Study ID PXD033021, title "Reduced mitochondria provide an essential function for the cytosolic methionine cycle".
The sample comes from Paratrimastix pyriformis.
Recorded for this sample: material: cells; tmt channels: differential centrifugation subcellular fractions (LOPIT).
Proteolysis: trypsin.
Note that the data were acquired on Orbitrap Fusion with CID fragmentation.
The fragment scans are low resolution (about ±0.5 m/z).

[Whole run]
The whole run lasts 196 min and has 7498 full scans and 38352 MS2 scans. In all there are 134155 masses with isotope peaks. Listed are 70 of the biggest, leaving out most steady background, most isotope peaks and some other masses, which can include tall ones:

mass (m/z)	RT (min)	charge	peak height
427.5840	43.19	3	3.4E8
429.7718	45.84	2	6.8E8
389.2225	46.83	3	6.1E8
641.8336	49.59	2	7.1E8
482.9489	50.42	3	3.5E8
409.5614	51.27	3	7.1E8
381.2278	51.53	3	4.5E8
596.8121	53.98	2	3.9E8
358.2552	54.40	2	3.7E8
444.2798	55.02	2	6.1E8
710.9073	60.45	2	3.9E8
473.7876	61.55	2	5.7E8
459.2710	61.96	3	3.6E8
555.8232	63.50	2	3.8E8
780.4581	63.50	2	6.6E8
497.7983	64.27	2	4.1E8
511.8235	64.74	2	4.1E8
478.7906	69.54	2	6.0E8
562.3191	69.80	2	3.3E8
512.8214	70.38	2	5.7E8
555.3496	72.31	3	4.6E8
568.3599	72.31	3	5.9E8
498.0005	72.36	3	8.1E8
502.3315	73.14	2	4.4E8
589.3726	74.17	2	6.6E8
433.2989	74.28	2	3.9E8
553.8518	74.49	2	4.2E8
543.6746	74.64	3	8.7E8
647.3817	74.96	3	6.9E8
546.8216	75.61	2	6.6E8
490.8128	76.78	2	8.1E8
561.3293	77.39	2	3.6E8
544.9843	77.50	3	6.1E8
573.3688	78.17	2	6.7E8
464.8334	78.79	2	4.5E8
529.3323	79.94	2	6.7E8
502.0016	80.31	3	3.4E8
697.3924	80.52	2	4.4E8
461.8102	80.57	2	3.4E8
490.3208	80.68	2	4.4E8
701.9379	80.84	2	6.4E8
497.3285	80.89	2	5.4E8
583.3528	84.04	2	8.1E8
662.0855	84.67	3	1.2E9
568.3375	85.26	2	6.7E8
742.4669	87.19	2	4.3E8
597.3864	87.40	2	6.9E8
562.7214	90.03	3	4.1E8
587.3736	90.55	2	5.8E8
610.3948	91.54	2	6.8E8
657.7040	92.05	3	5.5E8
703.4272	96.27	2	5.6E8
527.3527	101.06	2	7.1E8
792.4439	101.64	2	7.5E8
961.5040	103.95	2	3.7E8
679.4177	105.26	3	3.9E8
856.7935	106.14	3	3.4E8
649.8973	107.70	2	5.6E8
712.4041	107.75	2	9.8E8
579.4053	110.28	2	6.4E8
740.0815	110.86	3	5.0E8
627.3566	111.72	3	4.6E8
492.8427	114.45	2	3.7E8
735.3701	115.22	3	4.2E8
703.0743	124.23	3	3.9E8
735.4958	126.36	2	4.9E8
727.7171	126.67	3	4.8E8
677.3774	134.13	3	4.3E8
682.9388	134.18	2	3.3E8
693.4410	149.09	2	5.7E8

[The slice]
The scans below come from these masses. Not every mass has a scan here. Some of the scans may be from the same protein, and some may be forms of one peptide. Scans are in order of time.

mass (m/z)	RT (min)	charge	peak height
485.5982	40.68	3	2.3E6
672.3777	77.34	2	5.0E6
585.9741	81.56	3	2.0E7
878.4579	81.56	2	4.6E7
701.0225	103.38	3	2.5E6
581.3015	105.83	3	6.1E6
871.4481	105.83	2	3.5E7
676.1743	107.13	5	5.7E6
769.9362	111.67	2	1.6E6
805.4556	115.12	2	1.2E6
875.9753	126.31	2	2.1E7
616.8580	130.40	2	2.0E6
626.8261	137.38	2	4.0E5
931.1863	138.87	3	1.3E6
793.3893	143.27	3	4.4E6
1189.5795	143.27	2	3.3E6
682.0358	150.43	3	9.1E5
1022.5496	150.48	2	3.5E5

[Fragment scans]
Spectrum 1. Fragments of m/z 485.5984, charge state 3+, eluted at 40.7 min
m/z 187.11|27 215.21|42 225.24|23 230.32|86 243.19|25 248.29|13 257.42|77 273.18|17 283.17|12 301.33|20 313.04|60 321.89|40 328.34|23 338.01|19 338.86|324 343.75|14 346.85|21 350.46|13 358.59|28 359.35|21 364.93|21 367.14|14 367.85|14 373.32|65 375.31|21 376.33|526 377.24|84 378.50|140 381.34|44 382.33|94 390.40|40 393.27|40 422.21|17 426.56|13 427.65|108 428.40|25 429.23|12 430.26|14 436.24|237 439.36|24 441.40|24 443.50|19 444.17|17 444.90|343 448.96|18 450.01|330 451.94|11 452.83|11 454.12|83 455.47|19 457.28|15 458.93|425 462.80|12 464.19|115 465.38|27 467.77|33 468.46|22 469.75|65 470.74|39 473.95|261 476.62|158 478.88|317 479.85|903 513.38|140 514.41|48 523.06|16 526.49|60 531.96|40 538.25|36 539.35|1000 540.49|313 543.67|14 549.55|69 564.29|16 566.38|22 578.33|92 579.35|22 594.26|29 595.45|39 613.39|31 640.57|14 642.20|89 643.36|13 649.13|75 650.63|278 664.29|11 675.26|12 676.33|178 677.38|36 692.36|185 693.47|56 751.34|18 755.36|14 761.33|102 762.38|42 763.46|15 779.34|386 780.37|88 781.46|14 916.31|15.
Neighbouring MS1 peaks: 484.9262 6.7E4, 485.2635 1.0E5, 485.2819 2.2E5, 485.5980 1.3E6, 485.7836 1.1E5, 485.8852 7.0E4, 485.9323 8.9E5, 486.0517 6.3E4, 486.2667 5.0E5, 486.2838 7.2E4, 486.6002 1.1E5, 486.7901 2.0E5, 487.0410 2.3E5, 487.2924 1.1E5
Peak annotations: 376.33 = y1 +K[TMT6plex], 539.35 = y2 +Y, 676.33 = y3 +H, 338.86 = y3++, 382.33 = y4++ +S, 439.36 = y5++ +N, 393.27 = b1 +[TMT6plex]-Y, 464.19 = b2 +A, 578.33 = b3 +N, 692.36 = b4 +N, 779.34 = b5 +S, 458.93 = b6++ +H, 761.33 = b5-H2O, 436.24 = a2, 479.85 = precursor-H2O+++, 377.24 = y1 iso1, 465.38 = b2 iso1, 579.35 = b3 iso1, 677.38 = y3 iso1, 693.47 = b4 iso1, 780.37 = b5 iso1
Ranked matches:
1. [TMT6plex]-YANNSHYK[TMT6plex]	confident

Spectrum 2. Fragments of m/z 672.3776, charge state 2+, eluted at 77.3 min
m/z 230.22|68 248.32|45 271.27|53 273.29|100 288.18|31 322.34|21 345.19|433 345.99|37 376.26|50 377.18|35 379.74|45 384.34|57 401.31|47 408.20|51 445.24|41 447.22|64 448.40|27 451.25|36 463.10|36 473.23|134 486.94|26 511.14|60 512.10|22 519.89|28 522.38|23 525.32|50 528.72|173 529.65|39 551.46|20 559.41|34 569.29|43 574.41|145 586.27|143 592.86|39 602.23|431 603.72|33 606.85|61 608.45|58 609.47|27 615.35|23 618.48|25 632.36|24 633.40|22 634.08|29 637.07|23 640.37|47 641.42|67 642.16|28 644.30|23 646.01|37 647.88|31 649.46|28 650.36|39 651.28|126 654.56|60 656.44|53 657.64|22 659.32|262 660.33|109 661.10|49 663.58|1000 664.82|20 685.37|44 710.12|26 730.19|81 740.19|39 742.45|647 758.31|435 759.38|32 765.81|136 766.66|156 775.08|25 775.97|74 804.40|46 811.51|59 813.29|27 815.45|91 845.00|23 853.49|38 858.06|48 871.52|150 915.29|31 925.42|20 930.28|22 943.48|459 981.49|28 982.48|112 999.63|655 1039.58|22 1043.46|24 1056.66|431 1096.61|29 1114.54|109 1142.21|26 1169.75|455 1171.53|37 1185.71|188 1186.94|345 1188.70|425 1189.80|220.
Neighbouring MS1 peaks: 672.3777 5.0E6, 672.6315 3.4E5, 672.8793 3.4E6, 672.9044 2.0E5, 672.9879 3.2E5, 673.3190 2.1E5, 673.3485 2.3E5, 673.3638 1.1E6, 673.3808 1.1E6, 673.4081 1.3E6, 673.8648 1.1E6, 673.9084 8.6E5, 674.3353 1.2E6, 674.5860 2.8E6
Peak annotations: 288.18 = y2 +IR, 401.31 = y3 +L, 586.27 = y5 +GQ, 685.37 = y6 +V, 742.45 = y7 +G, 871.52 = y8 +E, 999.63 = y9 +Q, 345.19 = b1 +[TMT6plex]-D, 473.23 = b2 +Q, 602.23 = b3 +E, 659.32 = b4 +G, 758.31 = b5 +V, 815.45 = b6 +G, 943.48 = b7 +Q, 1056.66 = b8 +L, 1169.75 = b9 +I, 569.29 = y5-NH3, 853.49 = y8-H2O, 982.48 = y9-NH3, 925.42 = b7-H2O, 1039.58 = b8-NH3, 445.24 = a2, 574.41 = a3, 663.58 = precursor-H2O++, 660.33 = b4 iso1, 759.38 = b5 iso1
Ranked matches:
1. [TMT6plex]-DQEGVGQLIR	confident

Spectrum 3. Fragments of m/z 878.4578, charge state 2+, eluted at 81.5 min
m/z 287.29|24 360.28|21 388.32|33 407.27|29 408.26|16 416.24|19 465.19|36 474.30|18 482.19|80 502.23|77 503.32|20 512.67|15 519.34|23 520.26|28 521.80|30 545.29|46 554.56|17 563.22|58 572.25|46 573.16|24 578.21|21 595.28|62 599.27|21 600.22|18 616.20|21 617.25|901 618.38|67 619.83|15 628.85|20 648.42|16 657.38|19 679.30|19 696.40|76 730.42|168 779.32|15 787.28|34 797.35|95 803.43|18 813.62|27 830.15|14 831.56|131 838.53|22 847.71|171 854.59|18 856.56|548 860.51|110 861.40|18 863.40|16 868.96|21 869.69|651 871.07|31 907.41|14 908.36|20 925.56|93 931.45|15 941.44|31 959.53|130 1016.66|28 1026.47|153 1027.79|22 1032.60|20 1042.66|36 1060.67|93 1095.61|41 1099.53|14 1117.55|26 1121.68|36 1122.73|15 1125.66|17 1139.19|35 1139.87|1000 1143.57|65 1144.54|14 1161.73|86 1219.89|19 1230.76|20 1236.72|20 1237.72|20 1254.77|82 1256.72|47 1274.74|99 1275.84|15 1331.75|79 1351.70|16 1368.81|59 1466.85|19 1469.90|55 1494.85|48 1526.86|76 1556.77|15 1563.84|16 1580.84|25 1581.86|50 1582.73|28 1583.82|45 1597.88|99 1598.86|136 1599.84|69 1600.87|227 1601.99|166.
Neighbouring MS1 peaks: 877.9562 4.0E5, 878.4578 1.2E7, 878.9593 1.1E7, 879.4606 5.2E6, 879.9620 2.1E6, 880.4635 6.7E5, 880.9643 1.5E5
Peak annotations: 482.19 = y4, 595.28 = y5 +L, 696.40 = y6 +T, 797.35 = y7 +T, 925.56 = y8 +Q, 1026.47 = y9 +T, 1139.87 = y10 +L, 1254.77 = y11 +D, 1368.81 = y12 +N, 1469.90 = y13 +T, 287.29 = b1 +[TMT6plex]-G, 388.32 = b2 +T, 502.23 = b3 +N, 617.25 = b4 +D, 730.42 = b5 +L, 831.56 = b6 +T, 959.53 = b7 +Q, 1060.67 = b8 +T, 1161.73 = b9 +T, 1274.74 = b10 +L, 1331.75 = b11 +G, 1494.85 = b12 +Y, 1581.86 = b13 +S, 407.27 = y3-H2O, 465.19 = y4-NH3, 1121.68 = y10-H2O, 599.27 = b4-H2O, 813.62 = b6-H2O, 941.44 = b7-H2O, 1042.66 = b8-H2O, 1143.57 = b9-H2O, 1256.72 = b10-H2O, 360.28 = a2, 869.69 = precursor-H2O++, 503.32 = b3 iso1, 618.38 = b4 iso1, 1122.73 = y10-H2O iso1, 1275.84 = b10 iso1, 1582.73 = b13 iso1
Ranked matches:
1. [TMT6plex]-GTNDLTQTTLGYSR	confident

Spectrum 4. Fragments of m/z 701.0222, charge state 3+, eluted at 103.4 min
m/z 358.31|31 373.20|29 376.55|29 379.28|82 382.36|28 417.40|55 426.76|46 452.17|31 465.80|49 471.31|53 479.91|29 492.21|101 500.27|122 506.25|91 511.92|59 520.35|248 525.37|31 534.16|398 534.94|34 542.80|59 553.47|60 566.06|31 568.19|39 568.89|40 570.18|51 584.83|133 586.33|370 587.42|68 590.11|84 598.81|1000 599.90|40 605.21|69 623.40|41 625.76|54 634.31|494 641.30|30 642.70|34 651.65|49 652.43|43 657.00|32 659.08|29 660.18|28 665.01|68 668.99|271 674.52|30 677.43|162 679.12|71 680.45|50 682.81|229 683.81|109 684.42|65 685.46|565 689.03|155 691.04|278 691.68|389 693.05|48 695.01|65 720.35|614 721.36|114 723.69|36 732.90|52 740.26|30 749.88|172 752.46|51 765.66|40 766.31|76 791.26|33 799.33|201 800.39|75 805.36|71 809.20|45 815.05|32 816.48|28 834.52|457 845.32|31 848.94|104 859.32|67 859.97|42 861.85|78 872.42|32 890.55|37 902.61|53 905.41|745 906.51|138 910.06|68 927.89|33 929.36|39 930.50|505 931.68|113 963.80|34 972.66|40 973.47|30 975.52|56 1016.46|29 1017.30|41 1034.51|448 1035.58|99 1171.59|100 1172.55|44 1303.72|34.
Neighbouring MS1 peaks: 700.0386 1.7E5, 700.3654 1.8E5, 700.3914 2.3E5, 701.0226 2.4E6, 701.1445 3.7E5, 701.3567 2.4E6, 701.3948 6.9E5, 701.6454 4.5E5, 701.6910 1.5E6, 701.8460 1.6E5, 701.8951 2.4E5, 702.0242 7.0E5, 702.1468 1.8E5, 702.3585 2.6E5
Peak annotations: 379.28 = y3 +GFR, 492.21 = y4 +L, 623.40 = y5 +M, 720.35 = y6 +P, 834.52 = y7 +N, 905.41 = y8 +A, 1034.51 = y9 +E, 1171.59 = y10 +H, 586.33 = y10++, 766.31 = y13++ +DNM, 872.42 = y15++ +LV, 358.31 = b1 +[TMT6plex]-Q, 471.31 = b2 +L, 685.46 = b4 +VD, 799.33 = b5 +N, 930.50 = b6 +M, 534.16 = b7++ +H, 598.81 = b8++ +E, 634.31 = b9++ +A, 691.68 = b10++ +N, 805.36 = b12++ +PM, 682.81 = b10-NH3++ or b10-H2O++, 721.36 = y6 iso1, 800.39 = b5 iso1, 906.51 = y8 iso1, 931.68 = b6 iso1, 1035.58 = y9 iso1, 1172.55 = y10 iso1
Ranked matches:
1. [TMT6plex]-QLVDNMHEANPMLGFR	confident

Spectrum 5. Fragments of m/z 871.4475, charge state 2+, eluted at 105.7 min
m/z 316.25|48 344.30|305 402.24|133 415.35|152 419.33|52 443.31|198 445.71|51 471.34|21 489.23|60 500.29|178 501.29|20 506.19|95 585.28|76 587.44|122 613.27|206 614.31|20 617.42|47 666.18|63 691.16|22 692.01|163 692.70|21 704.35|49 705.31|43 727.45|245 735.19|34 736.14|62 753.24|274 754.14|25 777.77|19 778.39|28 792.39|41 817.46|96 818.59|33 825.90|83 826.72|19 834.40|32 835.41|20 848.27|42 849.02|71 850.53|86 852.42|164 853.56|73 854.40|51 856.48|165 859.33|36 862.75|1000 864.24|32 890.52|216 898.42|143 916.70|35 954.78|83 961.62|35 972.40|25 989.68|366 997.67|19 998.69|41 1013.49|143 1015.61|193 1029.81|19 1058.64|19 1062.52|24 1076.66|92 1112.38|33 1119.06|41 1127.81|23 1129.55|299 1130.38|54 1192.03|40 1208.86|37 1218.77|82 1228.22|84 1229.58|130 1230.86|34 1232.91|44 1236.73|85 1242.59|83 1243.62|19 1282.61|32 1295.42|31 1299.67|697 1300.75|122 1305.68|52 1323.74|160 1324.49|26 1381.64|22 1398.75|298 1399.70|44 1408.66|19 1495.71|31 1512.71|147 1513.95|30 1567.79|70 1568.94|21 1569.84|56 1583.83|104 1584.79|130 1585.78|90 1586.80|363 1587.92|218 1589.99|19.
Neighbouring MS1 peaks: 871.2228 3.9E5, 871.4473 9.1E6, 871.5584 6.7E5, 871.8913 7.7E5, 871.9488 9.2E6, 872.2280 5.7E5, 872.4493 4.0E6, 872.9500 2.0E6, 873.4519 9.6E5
Peak annotations: 419.33 = y3 +PFR, 506.19 = y4 +S, 753.24 = y6 +SC[Carbamidomethyl], 852.42 = y7 +V, 1015.61 = y8 +Y, 1129.55 = y9 +N, 1242.59 = y10 +L, 1299.67 = y11 +G, 1398.75 = y12 +V, 344.30 = b1 +[TMT6plex]-N, 443.31 = b2 +V, 500.29 = b3 +G, 727.45 = b5 +LN, 890.52 = b6 +Y, 989.68 = b7 +V, 1076.66 = b8 +S, 1236.73 = b9 +C[Carbamidomethyl], 1323.74 = b10 +S, 1567.79 = b12 +PF, 402.24 = y3-NH3, 489.23 = y4-NH3, 834.40 = y7-H2O, 1282.61 = y11-NH3, 1381.64 = y12-NH3, 1058.64 = b8-H2O, 1305.68 = b10-H2O, 316.25 = a1, 415.35 = a2, 961.62 = a7, 862.75 = precursor-H2O++, 501.29 = b3 iso1, 754.14 = y6 iso1, 853.56 = y7 iso1, 1130.38 = y9 iso1, 1243.62 = y10 iso1, 1300.75 = y11 iso1, 1399.70 = y12 iso1, 1568.94 = b12 iso1
Ranked matches:
1. [TMT6plex]-NVGLNYVSC[Carbamidomethyl]SPFR	confident

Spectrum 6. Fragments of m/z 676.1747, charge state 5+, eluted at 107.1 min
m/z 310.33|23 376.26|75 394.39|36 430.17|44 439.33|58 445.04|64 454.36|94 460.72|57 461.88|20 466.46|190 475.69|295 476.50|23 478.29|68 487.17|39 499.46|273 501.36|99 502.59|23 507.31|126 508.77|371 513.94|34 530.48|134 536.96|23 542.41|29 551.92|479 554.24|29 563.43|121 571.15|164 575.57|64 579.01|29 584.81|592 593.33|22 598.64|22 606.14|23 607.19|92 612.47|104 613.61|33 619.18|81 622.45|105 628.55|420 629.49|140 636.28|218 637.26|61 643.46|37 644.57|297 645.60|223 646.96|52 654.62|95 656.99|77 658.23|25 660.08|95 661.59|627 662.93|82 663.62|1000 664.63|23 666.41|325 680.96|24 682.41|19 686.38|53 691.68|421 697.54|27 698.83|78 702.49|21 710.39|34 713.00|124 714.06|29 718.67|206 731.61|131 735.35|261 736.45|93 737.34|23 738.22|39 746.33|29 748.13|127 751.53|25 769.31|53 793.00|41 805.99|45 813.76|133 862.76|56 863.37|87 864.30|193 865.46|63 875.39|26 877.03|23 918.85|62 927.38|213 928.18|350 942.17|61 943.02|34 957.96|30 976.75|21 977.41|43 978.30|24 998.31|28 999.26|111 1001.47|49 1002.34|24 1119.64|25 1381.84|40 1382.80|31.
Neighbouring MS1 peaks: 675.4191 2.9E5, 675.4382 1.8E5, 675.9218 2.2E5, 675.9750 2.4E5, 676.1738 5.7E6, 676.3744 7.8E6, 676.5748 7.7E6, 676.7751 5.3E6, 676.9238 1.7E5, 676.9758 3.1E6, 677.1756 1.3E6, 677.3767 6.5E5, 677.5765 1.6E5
Peak annotations: 376.26 = y1 +K[TMT6plex], 507.31 = y2 +M, 636.28 = y3 +E, 735.35 = y4 +V, 1001.47 = y6 +HE, 501.36 = y6++, 1381.84 = y10, 748.13 = y11++ +I, 813.76 = y12++ +M, 863.37 = y13++ +V, 927.38 = y14++ +E, 430.17 = b2 +[TMT6plex]-AE, 571.15 = b7++, 644.57 = b8++ +M[Oxidation], 713.00 = b9++ +H, 584.81 = b12+++ +VEV, 942.17 = b13++ +M, 628.55 = b13+++, 666.41 = b14+++ +I, 731.61 = b16+++ +PV, 691.68 = y10++ or y16-H2O+++, 864.30 = y5 or y21+++, 637.26 = y3 iso1, 736.45 = y4 iso1, 1002.34 = y6 iso1, 1382.80 = y10 iso1
Ranked matches:
1. [TMT6plex]-AEK[TMT6plex]PAANM[Oxidation]HVEVMIPVLAHEVEMK[TMT6plex]	confident

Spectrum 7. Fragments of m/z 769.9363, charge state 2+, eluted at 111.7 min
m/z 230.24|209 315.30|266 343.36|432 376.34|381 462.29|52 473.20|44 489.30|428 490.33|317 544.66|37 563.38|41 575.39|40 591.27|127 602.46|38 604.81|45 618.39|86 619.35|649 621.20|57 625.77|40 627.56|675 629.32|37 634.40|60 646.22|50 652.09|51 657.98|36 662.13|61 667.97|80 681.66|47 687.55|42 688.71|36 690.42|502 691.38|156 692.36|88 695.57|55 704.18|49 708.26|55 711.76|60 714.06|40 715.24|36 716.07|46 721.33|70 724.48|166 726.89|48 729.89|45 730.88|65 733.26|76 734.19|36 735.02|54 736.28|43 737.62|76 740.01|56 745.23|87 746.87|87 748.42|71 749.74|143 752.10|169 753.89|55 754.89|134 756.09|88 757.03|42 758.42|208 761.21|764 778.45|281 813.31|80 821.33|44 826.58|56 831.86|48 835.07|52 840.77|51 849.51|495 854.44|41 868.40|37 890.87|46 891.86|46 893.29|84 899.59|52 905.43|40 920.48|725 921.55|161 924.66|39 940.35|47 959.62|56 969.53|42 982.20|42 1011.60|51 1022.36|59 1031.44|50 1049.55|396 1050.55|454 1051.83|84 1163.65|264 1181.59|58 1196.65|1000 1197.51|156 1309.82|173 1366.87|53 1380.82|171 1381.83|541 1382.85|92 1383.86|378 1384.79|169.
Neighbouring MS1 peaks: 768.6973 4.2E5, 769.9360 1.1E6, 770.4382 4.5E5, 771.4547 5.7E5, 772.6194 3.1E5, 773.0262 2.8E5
Peak annotations: 376.34 = y1 +K[TMT6plex], 489.30 = y2 +L, 618.39 = y3 +E, 778.45 = y4 +C[Carbamidomethyl], 849.51 = y5 +A, 920.48 = y6 +A, 1049.55 = y7 +E, 1196.65 = y8 +F, 343.36 = b1 +[TMT6plex]-I, 619.35 = b3 +FE, 690.42 = b4 +A, 1050.55 = b7 +AC[Carbamidomethyl]E, 1163.65 = b8 +L, 315.30 = a1, 462.29 = a2, 591.27 = a3, 761.21 = precursor-H2O++, 691.38 = b4 iso1, 1197.51 = y8 iso1
Ranked matches:
1. [TMT6plex]-IFEAAC[Carbamidomethyl]ELK[TMT6plex]	confident

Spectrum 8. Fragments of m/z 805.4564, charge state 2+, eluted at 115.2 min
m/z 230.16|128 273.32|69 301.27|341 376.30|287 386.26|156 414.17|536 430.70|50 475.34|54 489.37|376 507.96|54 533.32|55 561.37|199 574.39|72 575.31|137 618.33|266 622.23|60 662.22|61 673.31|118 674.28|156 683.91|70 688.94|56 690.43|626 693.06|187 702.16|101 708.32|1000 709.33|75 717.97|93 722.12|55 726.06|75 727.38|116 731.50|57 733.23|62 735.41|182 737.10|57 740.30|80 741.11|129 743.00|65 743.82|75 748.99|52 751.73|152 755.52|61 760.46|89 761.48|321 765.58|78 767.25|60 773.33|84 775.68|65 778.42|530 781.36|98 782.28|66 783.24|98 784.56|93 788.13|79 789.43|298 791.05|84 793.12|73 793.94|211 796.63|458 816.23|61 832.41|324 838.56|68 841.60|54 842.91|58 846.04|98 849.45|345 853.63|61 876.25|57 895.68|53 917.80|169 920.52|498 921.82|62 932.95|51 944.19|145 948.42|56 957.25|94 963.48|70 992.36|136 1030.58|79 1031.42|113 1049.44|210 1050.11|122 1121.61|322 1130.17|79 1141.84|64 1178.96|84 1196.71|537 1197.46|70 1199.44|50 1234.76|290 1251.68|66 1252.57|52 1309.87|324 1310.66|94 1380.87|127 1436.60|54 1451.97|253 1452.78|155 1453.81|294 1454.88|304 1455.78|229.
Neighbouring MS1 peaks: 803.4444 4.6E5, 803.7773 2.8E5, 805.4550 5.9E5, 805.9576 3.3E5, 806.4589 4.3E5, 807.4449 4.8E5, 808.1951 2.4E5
Against scan 7, the neutral mass is about 71.04 Da heavier. The peaks in common include scan 7's y1, y2, y3, y4, y5, y6, y7 and y8. Moved by the same mass: scan 7's b1 to 414.17 (b2 here), b3 to 690.43 (b4 here), b4 to 761.48 (b5 here), b7 to 1121.61 (b8 here), b8 to 1234.76 (b9 here).
Peak annotations: 376.30 = y1 +K[TMT6plex], 489.37 = y2 +L, 618.33 = y3 +E, 778.42 = y4 +C[Carbamidomethyl], 849.45 = y5 +A, 920.52 = y6 +A, 1049.44 = y7 +E, 1196.71 = y8 +F, 1309.87 = y9 +I, 301.27 = b1 +[TMT6plex]-A, 414.17 = b2 +I, 561.37 = b3 +F, 690.43 = b4 +E, 761.48 = b5 +A, 832.41 = b6 +A, 1121.61 = b8 +C[Carbamidomethyl]E, 1234.76 = b9 +L, 760.46 = y4-H2O, 273.32 = a1, 386.26 = a2, 533.32 = a3, 796.63 = precursor-H2O++
Ranked matches:
1. [TMT6plex]-AIFEAAC[Carbamidomethyl]ELK[TMT6plex]	confident

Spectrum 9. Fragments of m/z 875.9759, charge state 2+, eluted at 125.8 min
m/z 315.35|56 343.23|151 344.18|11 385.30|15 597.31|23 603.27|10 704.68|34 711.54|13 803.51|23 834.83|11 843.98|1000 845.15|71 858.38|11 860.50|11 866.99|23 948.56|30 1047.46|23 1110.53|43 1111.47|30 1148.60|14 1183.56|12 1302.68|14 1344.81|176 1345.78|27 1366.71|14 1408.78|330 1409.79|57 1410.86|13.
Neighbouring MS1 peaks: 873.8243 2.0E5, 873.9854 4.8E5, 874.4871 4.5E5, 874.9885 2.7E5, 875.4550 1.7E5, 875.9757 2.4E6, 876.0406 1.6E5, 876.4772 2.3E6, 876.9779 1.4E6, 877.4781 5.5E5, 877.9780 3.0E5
Peak annotations: 385.30 = y3 +LPR, 948.56 = y8, 1047.46 = y9 +V, 1148.60 = y10 +T, 1408.78 = y12 +PY, 343.23 = b1 +[TMT6plex]-I, 803.51 = b5, 860.50 = b6 +G, 1366.71 = b10, 315.35 = a1, 866.99 = precursor-H2O++, 1409.79 = y12 iso1
Ranked matches:
1. [TMT6plex]-IPYTVGVM[Oxidation]MELPR	possible
2. [TMT6plex]-IPYTVGVMM[Oxidation]ELPR	possible
These differ only in where the modification sits.

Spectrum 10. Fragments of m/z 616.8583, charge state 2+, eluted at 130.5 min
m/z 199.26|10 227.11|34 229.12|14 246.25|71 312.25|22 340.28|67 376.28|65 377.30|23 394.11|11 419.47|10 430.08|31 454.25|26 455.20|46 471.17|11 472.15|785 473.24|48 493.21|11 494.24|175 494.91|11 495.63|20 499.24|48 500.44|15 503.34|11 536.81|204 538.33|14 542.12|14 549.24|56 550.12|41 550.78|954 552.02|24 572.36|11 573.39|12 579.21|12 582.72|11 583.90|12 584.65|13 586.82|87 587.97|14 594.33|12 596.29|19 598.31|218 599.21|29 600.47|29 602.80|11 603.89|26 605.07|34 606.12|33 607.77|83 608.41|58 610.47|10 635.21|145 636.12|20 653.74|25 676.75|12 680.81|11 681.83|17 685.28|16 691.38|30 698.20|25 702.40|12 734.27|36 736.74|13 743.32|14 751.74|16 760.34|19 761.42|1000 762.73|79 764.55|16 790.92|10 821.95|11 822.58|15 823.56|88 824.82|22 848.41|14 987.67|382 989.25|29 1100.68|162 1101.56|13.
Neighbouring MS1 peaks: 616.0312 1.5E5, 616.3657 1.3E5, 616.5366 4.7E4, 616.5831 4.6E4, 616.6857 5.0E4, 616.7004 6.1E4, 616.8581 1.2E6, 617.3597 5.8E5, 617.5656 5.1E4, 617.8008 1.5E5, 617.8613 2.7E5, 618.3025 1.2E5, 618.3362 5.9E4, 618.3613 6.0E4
Peak annotations: 472.15 = y4, 635.21 = y5 +Y, 734.27 = y6 +V, 499.24 = b3 +[TMT6plex]-LGV, 598.31 = b4 +V, 761.42 = b5 +Y, 987.67 = b7 +PE, 1100.68 = b8 +I, 454.25 = y4-H2O, 455.20 = y4-NH3, 607.77 = precursor-H2O++, 473.24 = y4 iso1, 500.44 = b3 iso1, 599.21 = b4 iso1, 636.12 = y5 iso1, 1101.56 = b8 iso1
Ranked matches:
1. [TMT6plex]-LGVVYPEIN	confident

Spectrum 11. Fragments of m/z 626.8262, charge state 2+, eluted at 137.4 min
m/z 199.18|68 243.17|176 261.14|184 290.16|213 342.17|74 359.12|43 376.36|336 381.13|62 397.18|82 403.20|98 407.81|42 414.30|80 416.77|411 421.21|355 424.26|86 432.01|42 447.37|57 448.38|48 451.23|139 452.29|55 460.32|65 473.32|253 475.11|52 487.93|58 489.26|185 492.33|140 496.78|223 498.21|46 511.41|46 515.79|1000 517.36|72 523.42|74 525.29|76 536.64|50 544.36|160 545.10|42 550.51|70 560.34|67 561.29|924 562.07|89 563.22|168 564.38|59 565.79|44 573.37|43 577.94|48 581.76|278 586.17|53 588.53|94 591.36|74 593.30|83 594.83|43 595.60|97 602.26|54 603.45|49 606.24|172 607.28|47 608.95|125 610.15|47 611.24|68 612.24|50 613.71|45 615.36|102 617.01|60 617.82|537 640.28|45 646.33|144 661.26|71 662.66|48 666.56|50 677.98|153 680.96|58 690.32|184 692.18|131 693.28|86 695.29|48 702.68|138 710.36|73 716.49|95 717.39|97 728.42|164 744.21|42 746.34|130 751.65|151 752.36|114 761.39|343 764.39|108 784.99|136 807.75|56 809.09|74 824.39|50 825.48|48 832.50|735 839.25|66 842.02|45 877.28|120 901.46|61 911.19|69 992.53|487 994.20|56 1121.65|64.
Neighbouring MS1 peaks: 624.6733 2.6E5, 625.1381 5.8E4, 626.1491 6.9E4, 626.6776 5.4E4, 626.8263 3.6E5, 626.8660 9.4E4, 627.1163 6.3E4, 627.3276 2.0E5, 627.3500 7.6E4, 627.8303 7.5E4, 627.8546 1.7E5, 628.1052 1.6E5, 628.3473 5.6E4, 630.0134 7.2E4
Compared with scan 8, the neutral mass is about 357.26 Da lighter. Recurring here: that scan's b2, b3, b4, b5, b6 and b8. Shifted by that mass: that scan's y3 to 261.14 (y2 here), y4 to 421.21 (y3 here), y5 to 492.33 (y4 here), y6 to 563.22 (y5 here), y7 to 692.18 (y6 here).
Peak annotations: 261.14 = y2 +EL, 421.21 = y3 +C[Carbamidomethyl], 492.33 = y4 +A, 563.22 = y5 +A, 692.18 = y6 +E, 414.30 = b2 +[TMT6plex]-AI, 561.29 = b3 +F, 690.32 = b4 +E, 761.39 = b5 +A, 832.50 = b6 +A, 992.53 = b7 +C[Carbamidomethyl], 1121.65 = b8 +E, 243.17 = y2-H2O, 403.20 = y3-H2O, 617.82 = precursor-H2O++, 564.38 = y5 iso1
Ranked matches:
1. [TMT6plex]-AIFEAAC[Carbamidomethyl]EL	confident

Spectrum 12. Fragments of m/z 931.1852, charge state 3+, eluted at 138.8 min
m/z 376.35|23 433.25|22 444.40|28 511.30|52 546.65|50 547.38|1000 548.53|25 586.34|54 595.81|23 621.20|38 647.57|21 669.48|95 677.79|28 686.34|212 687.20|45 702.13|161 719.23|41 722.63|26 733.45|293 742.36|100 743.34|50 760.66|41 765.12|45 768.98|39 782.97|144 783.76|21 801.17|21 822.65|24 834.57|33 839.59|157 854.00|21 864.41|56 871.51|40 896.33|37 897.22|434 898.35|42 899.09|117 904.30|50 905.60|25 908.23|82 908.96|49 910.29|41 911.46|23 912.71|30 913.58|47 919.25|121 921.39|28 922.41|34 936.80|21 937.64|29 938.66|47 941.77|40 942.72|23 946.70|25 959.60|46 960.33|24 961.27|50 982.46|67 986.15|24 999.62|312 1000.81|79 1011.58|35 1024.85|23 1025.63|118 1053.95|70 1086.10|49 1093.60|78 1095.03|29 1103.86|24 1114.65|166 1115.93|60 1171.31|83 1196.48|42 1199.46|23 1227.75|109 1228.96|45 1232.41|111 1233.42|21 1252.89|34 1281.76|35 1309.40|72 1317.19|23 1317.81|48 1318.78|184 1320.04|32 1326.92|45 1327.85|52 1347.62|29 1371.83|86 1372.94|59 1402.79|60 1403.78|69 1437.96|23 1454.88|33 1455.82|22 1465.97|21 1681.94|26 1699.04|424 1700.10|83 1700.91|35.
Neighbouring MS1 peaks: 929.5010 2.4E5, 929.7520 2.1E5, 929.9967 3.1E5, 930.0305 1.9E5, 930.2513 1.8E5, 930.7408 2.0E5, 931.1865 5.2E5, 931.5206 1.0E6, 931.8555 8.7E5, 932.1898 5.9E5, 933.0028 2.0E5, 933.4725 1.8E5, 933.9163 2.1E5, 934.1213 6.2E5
Compared with scan 2, the neutral mass is about 1447.79 Da heavier. Shared peaks include scan 2's y5, y7, y8 and y9.
Peak annotations: 586.34 = y5, 742.36 = y7 +GV, 871.51 = y8 +E, 999.62 = y9 +Q, 1114.65 = y10 +D, 1227.75 = y11 +L, 1326.92 = y12 +V, 1454.88 = y13 +Q, 1699.04 = y15 +PF, 1232.41 = y19++, 1093.60 = b5, 547.38 = b5++, 669.48 = b7++ +PF, 1465.97 = b8 +Q, 733.45 = b8++, 782.97 = b9++ +V, 839.59 = b10++ +L, 897.22 = b11++ +D, 961.27 = b12++ +Q, 1025.63 = b13++ +E, 1252.89 = b18++, 1309.40 = b19++ +I, 743.34 = y7 iso1, 1000.81 = y9 iso1, 1455.82 = y13 iso1, 1700.10 = y15 iso1
Ranked matches:
1. [TMT6plex]-VYEK[TMT6plex]DPFQVLDQEGVGQLIR	confident

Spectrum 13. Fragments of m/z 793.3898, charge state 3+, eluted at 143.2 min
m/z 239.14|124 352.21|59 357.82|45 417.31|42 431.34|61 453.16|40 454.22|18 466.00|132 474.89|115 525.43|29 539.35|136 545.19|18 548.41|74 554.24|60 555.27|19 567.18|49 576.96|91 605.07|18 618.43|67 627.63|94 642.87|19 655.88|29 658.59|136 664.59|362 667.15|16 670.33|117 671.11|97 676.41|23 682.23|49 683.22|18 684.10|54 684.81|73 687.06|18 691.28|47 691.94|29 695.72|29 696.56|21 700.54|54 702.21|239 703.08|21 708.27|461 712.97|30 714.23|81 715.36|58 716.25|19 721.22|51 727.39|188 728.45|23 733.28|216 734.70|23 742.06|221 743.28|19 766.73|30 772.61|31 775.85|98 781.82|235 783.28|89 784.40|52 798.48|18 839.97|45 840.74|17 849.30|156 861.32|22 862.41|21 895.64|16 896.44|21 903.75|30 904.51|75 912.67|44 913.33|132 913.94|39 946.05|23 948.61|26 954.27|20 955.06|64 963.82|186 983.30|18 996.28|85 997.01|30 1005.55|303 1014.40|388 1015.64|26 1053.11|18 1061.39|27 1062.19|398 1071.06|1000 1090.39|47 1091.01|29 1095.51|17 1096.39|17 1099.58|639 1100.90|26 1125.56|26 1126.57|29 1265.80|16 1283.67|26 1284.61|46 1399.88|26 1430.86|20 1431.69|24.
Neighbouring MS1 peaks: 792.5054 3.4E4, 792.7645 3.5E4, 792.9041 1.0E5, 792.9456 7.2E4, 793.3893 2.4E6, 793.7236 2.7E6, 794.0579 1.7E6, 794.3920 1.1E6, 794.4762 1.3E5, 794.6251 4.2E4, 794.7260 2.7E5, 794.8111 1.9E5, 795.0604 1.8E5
Peak annotations: 239.14 = y2 +GY, 352.21 = y3 +L, 453.16 = y4 +T, 554.24 = y5 +T, 682.23 = y6 +Q, 783.28 = y7 +T, 896.44 = y8 +L, 1125.56 = y10 +ND, 1283.67 = y12 +GT, 1430.86 = y13 +F, 567.18 = b3 +[TMT6plex]-HAE, 714.23 = b4 +F, 357.82 = b4++, 861.32 = b5 +F, 431.34 = b5++, 948.61 = b6 +S, 474.89 = b6++, 548.41 = b7++ +F, 576.96 = b8++ +G, 627.63 = b9++ +T, 742.06 = b11++ +ND, 849.30 = b13++ +LT, 913.33 = b14++ +Q, 963.82 = b15++ +T, 1014.40 = b16++ +T, 539.35 = a3, 733.28 = b11-NH3++ or b11-H2O++, 555.27 = y5 iso1, 683.22 = y6 iso1, 784.40 = y7 iso1
Ranked matches:
1. [TMT6plex]-HAEFFSFGTNDLTQTTLGY	confident

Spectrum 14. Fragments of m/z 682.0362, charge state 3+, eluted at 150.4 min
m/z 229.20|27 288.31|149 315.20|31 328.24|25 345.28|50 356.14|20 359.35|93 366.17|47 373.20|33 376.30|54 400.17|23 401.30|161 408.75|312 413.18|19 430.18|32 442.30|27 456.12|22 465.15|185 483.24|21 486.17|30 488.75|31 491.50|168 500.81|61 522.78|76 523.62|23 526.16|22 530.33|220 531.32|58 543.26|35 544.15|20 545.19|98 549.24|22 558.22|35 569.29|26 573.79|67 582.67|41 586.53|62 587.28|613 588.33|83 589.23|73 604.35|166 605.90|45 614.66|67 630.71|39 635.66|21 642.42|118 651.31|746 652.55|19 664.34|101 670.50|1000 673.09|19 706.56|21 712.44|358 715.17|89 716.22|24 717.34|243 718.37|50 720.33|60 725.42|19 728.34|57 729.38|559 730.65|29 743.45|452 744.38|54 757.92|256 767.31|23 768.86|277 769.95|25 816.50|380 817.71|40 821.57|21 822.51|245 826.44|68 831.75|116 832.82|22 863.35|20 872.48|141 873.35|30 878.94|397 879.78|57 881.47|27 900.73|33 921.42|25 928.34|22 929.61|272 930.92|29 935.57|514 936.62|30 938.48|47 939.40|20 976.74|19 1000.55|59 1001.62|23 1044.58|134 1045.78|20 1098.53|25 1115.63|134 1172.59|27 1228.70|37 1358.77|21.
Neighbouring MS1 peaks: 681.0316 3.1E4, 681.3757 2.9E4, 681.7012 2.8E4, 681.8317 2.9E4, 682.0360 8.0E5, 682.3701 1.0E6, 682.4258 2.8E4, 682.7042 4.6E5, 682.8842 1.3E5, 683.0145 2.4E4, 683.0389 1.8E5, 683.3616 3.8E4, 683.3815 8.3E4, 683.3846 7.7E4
Relative to scan 2, the neutral mass is about 700.35 Da heavier. The peaks in common include scan 2's b1, y2 and y3.
Peak annotations: 288.31 = y2 +IR, 401.30 = y3 +L, 530.33 = y4 +Q[Deamidated], 587.28 = y5 +G, 743.45 = y7 +GV, 872.48 = y8 +E, 1000.55 = y9 +Q, 500.81 = y9++, 1115.63 = y10 +D, 1228.70 = y11 +L, 664.34 = y12++ +V, 345.28 = b1 +[TMT6plex]-D, 442.30 = b2 +P, 717.34 = b4 +FQ, 359.35 = b4++, 816.50 = b5 +V, 408.75 = b5++, 929.61 = b6 +L, 1044.58 = b7 +D, 1172.59 = b8 +Q, 651.31 = b9++ +E, 1358.77 = b10 +G, 729.38 = b11++ +V, 757.92 = b12++ +G, 822.51 = b13++ +Q[Deamidated], 878.94 = b14++ +L, 935.57 = b15++ +I, 725.42 = y7-H2O, 642.42 = b9-H2O++, 531.32 = y4 iso1, 588.33 = y5 iso1, 718.37 = b4 iso1, 744.38 = y7 iso1, 873.35 = y8 iso1, 1001.62 = y9 iso1, 1045.78 = b7 iso1
Ranked matches:
1. [TMT6plex]-DPFQVLDQEGVGQ[Deamidated]LIR	confident

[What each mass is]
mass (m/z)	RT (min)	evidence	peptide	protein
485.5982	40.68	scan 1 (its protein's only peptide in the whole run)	[TMT6plex]-YANNSHYK[TMT6plex]	Mago nashi-like protein (A0ABQ8UQ87) (rests on one peptide)
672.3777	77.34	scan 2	[TMT6plex]-DQEGVGQLIR	PPDK
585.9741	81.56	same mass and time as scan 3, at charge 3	[TMT6plex]-GTNDLTQTTLGYSR	PPDK
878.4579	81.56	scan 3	[TMT6plex]-GTNDLTQTTLGYSR	PPDK
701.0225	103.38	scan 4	[TMT6plex]-QLVDNMHEANPMLGFR	PPDK
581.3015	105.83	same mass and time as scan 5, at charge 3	[TMT6plex]-NVGLNYVSC[Carbamidomethyl]SPFR	PPDK
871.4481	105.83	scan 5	[TMT6plex]-NVGLNYVSC[Carbamidomethyl]SPFR	PPDK
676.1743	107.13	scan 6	[TMT6plex]-AEK[TMT6plex]PAANM[Oxidation]HVEVMIPVLAHEVEMK[TMT6plex]	PPDK
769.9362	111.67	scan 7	[TMT6plex]-IFEAAC[Carbamidomethyl]ELK[TMT6plex]	PPDK
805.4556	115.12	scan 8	[TMT6plex]-AIFEAAC[Carbamidomethyl]ELK[TMT6plex]	PPDK
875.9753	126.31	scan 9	[TMT6plex]-IPYTVGVM[Oxidation]MELPR (site uncertain)	PPDK
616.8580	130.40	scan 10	[TMT6plex]-LGVVYPEIN	PPDK
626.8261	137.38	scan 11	[TMT6plex]-AIFEAAC[Carbamidomethyl]EL	PPDK
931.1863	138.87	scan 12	[TMT6plex]-VYEK[TMT6plex]DPFQVLDQEGVGQLIR	PPDK
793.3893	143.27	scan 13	[TMT6plex]-HAEFFSFGTNDLTQTTLGY	PPDK
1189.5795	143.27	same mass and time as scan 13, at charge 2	[TMT6plex]-HAEFFSFGTNDLTQTTLGY	PPDK
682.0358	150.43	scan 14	[TMT6plex]-DPFQVLDQEGVGQ[Deamidated]LIR	PPDK
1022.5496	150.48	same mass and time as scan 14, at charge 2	[TMT6plex]-DPFQVLDQEGVGQ[Deamidated]LIR	PPDK

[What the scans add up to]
- Scans 2, 3, 4, 5, 6, 7, 8, 9, 10, 11, 12, 13 and 14: 13 peptides of Pyruvate, phosphate dikinase (PPDK, A0SNX6). These scans cover residues 645-660, 664-672, 678-711, 732-744, 755-775, 790-809 and 842-854 of its 878 residues.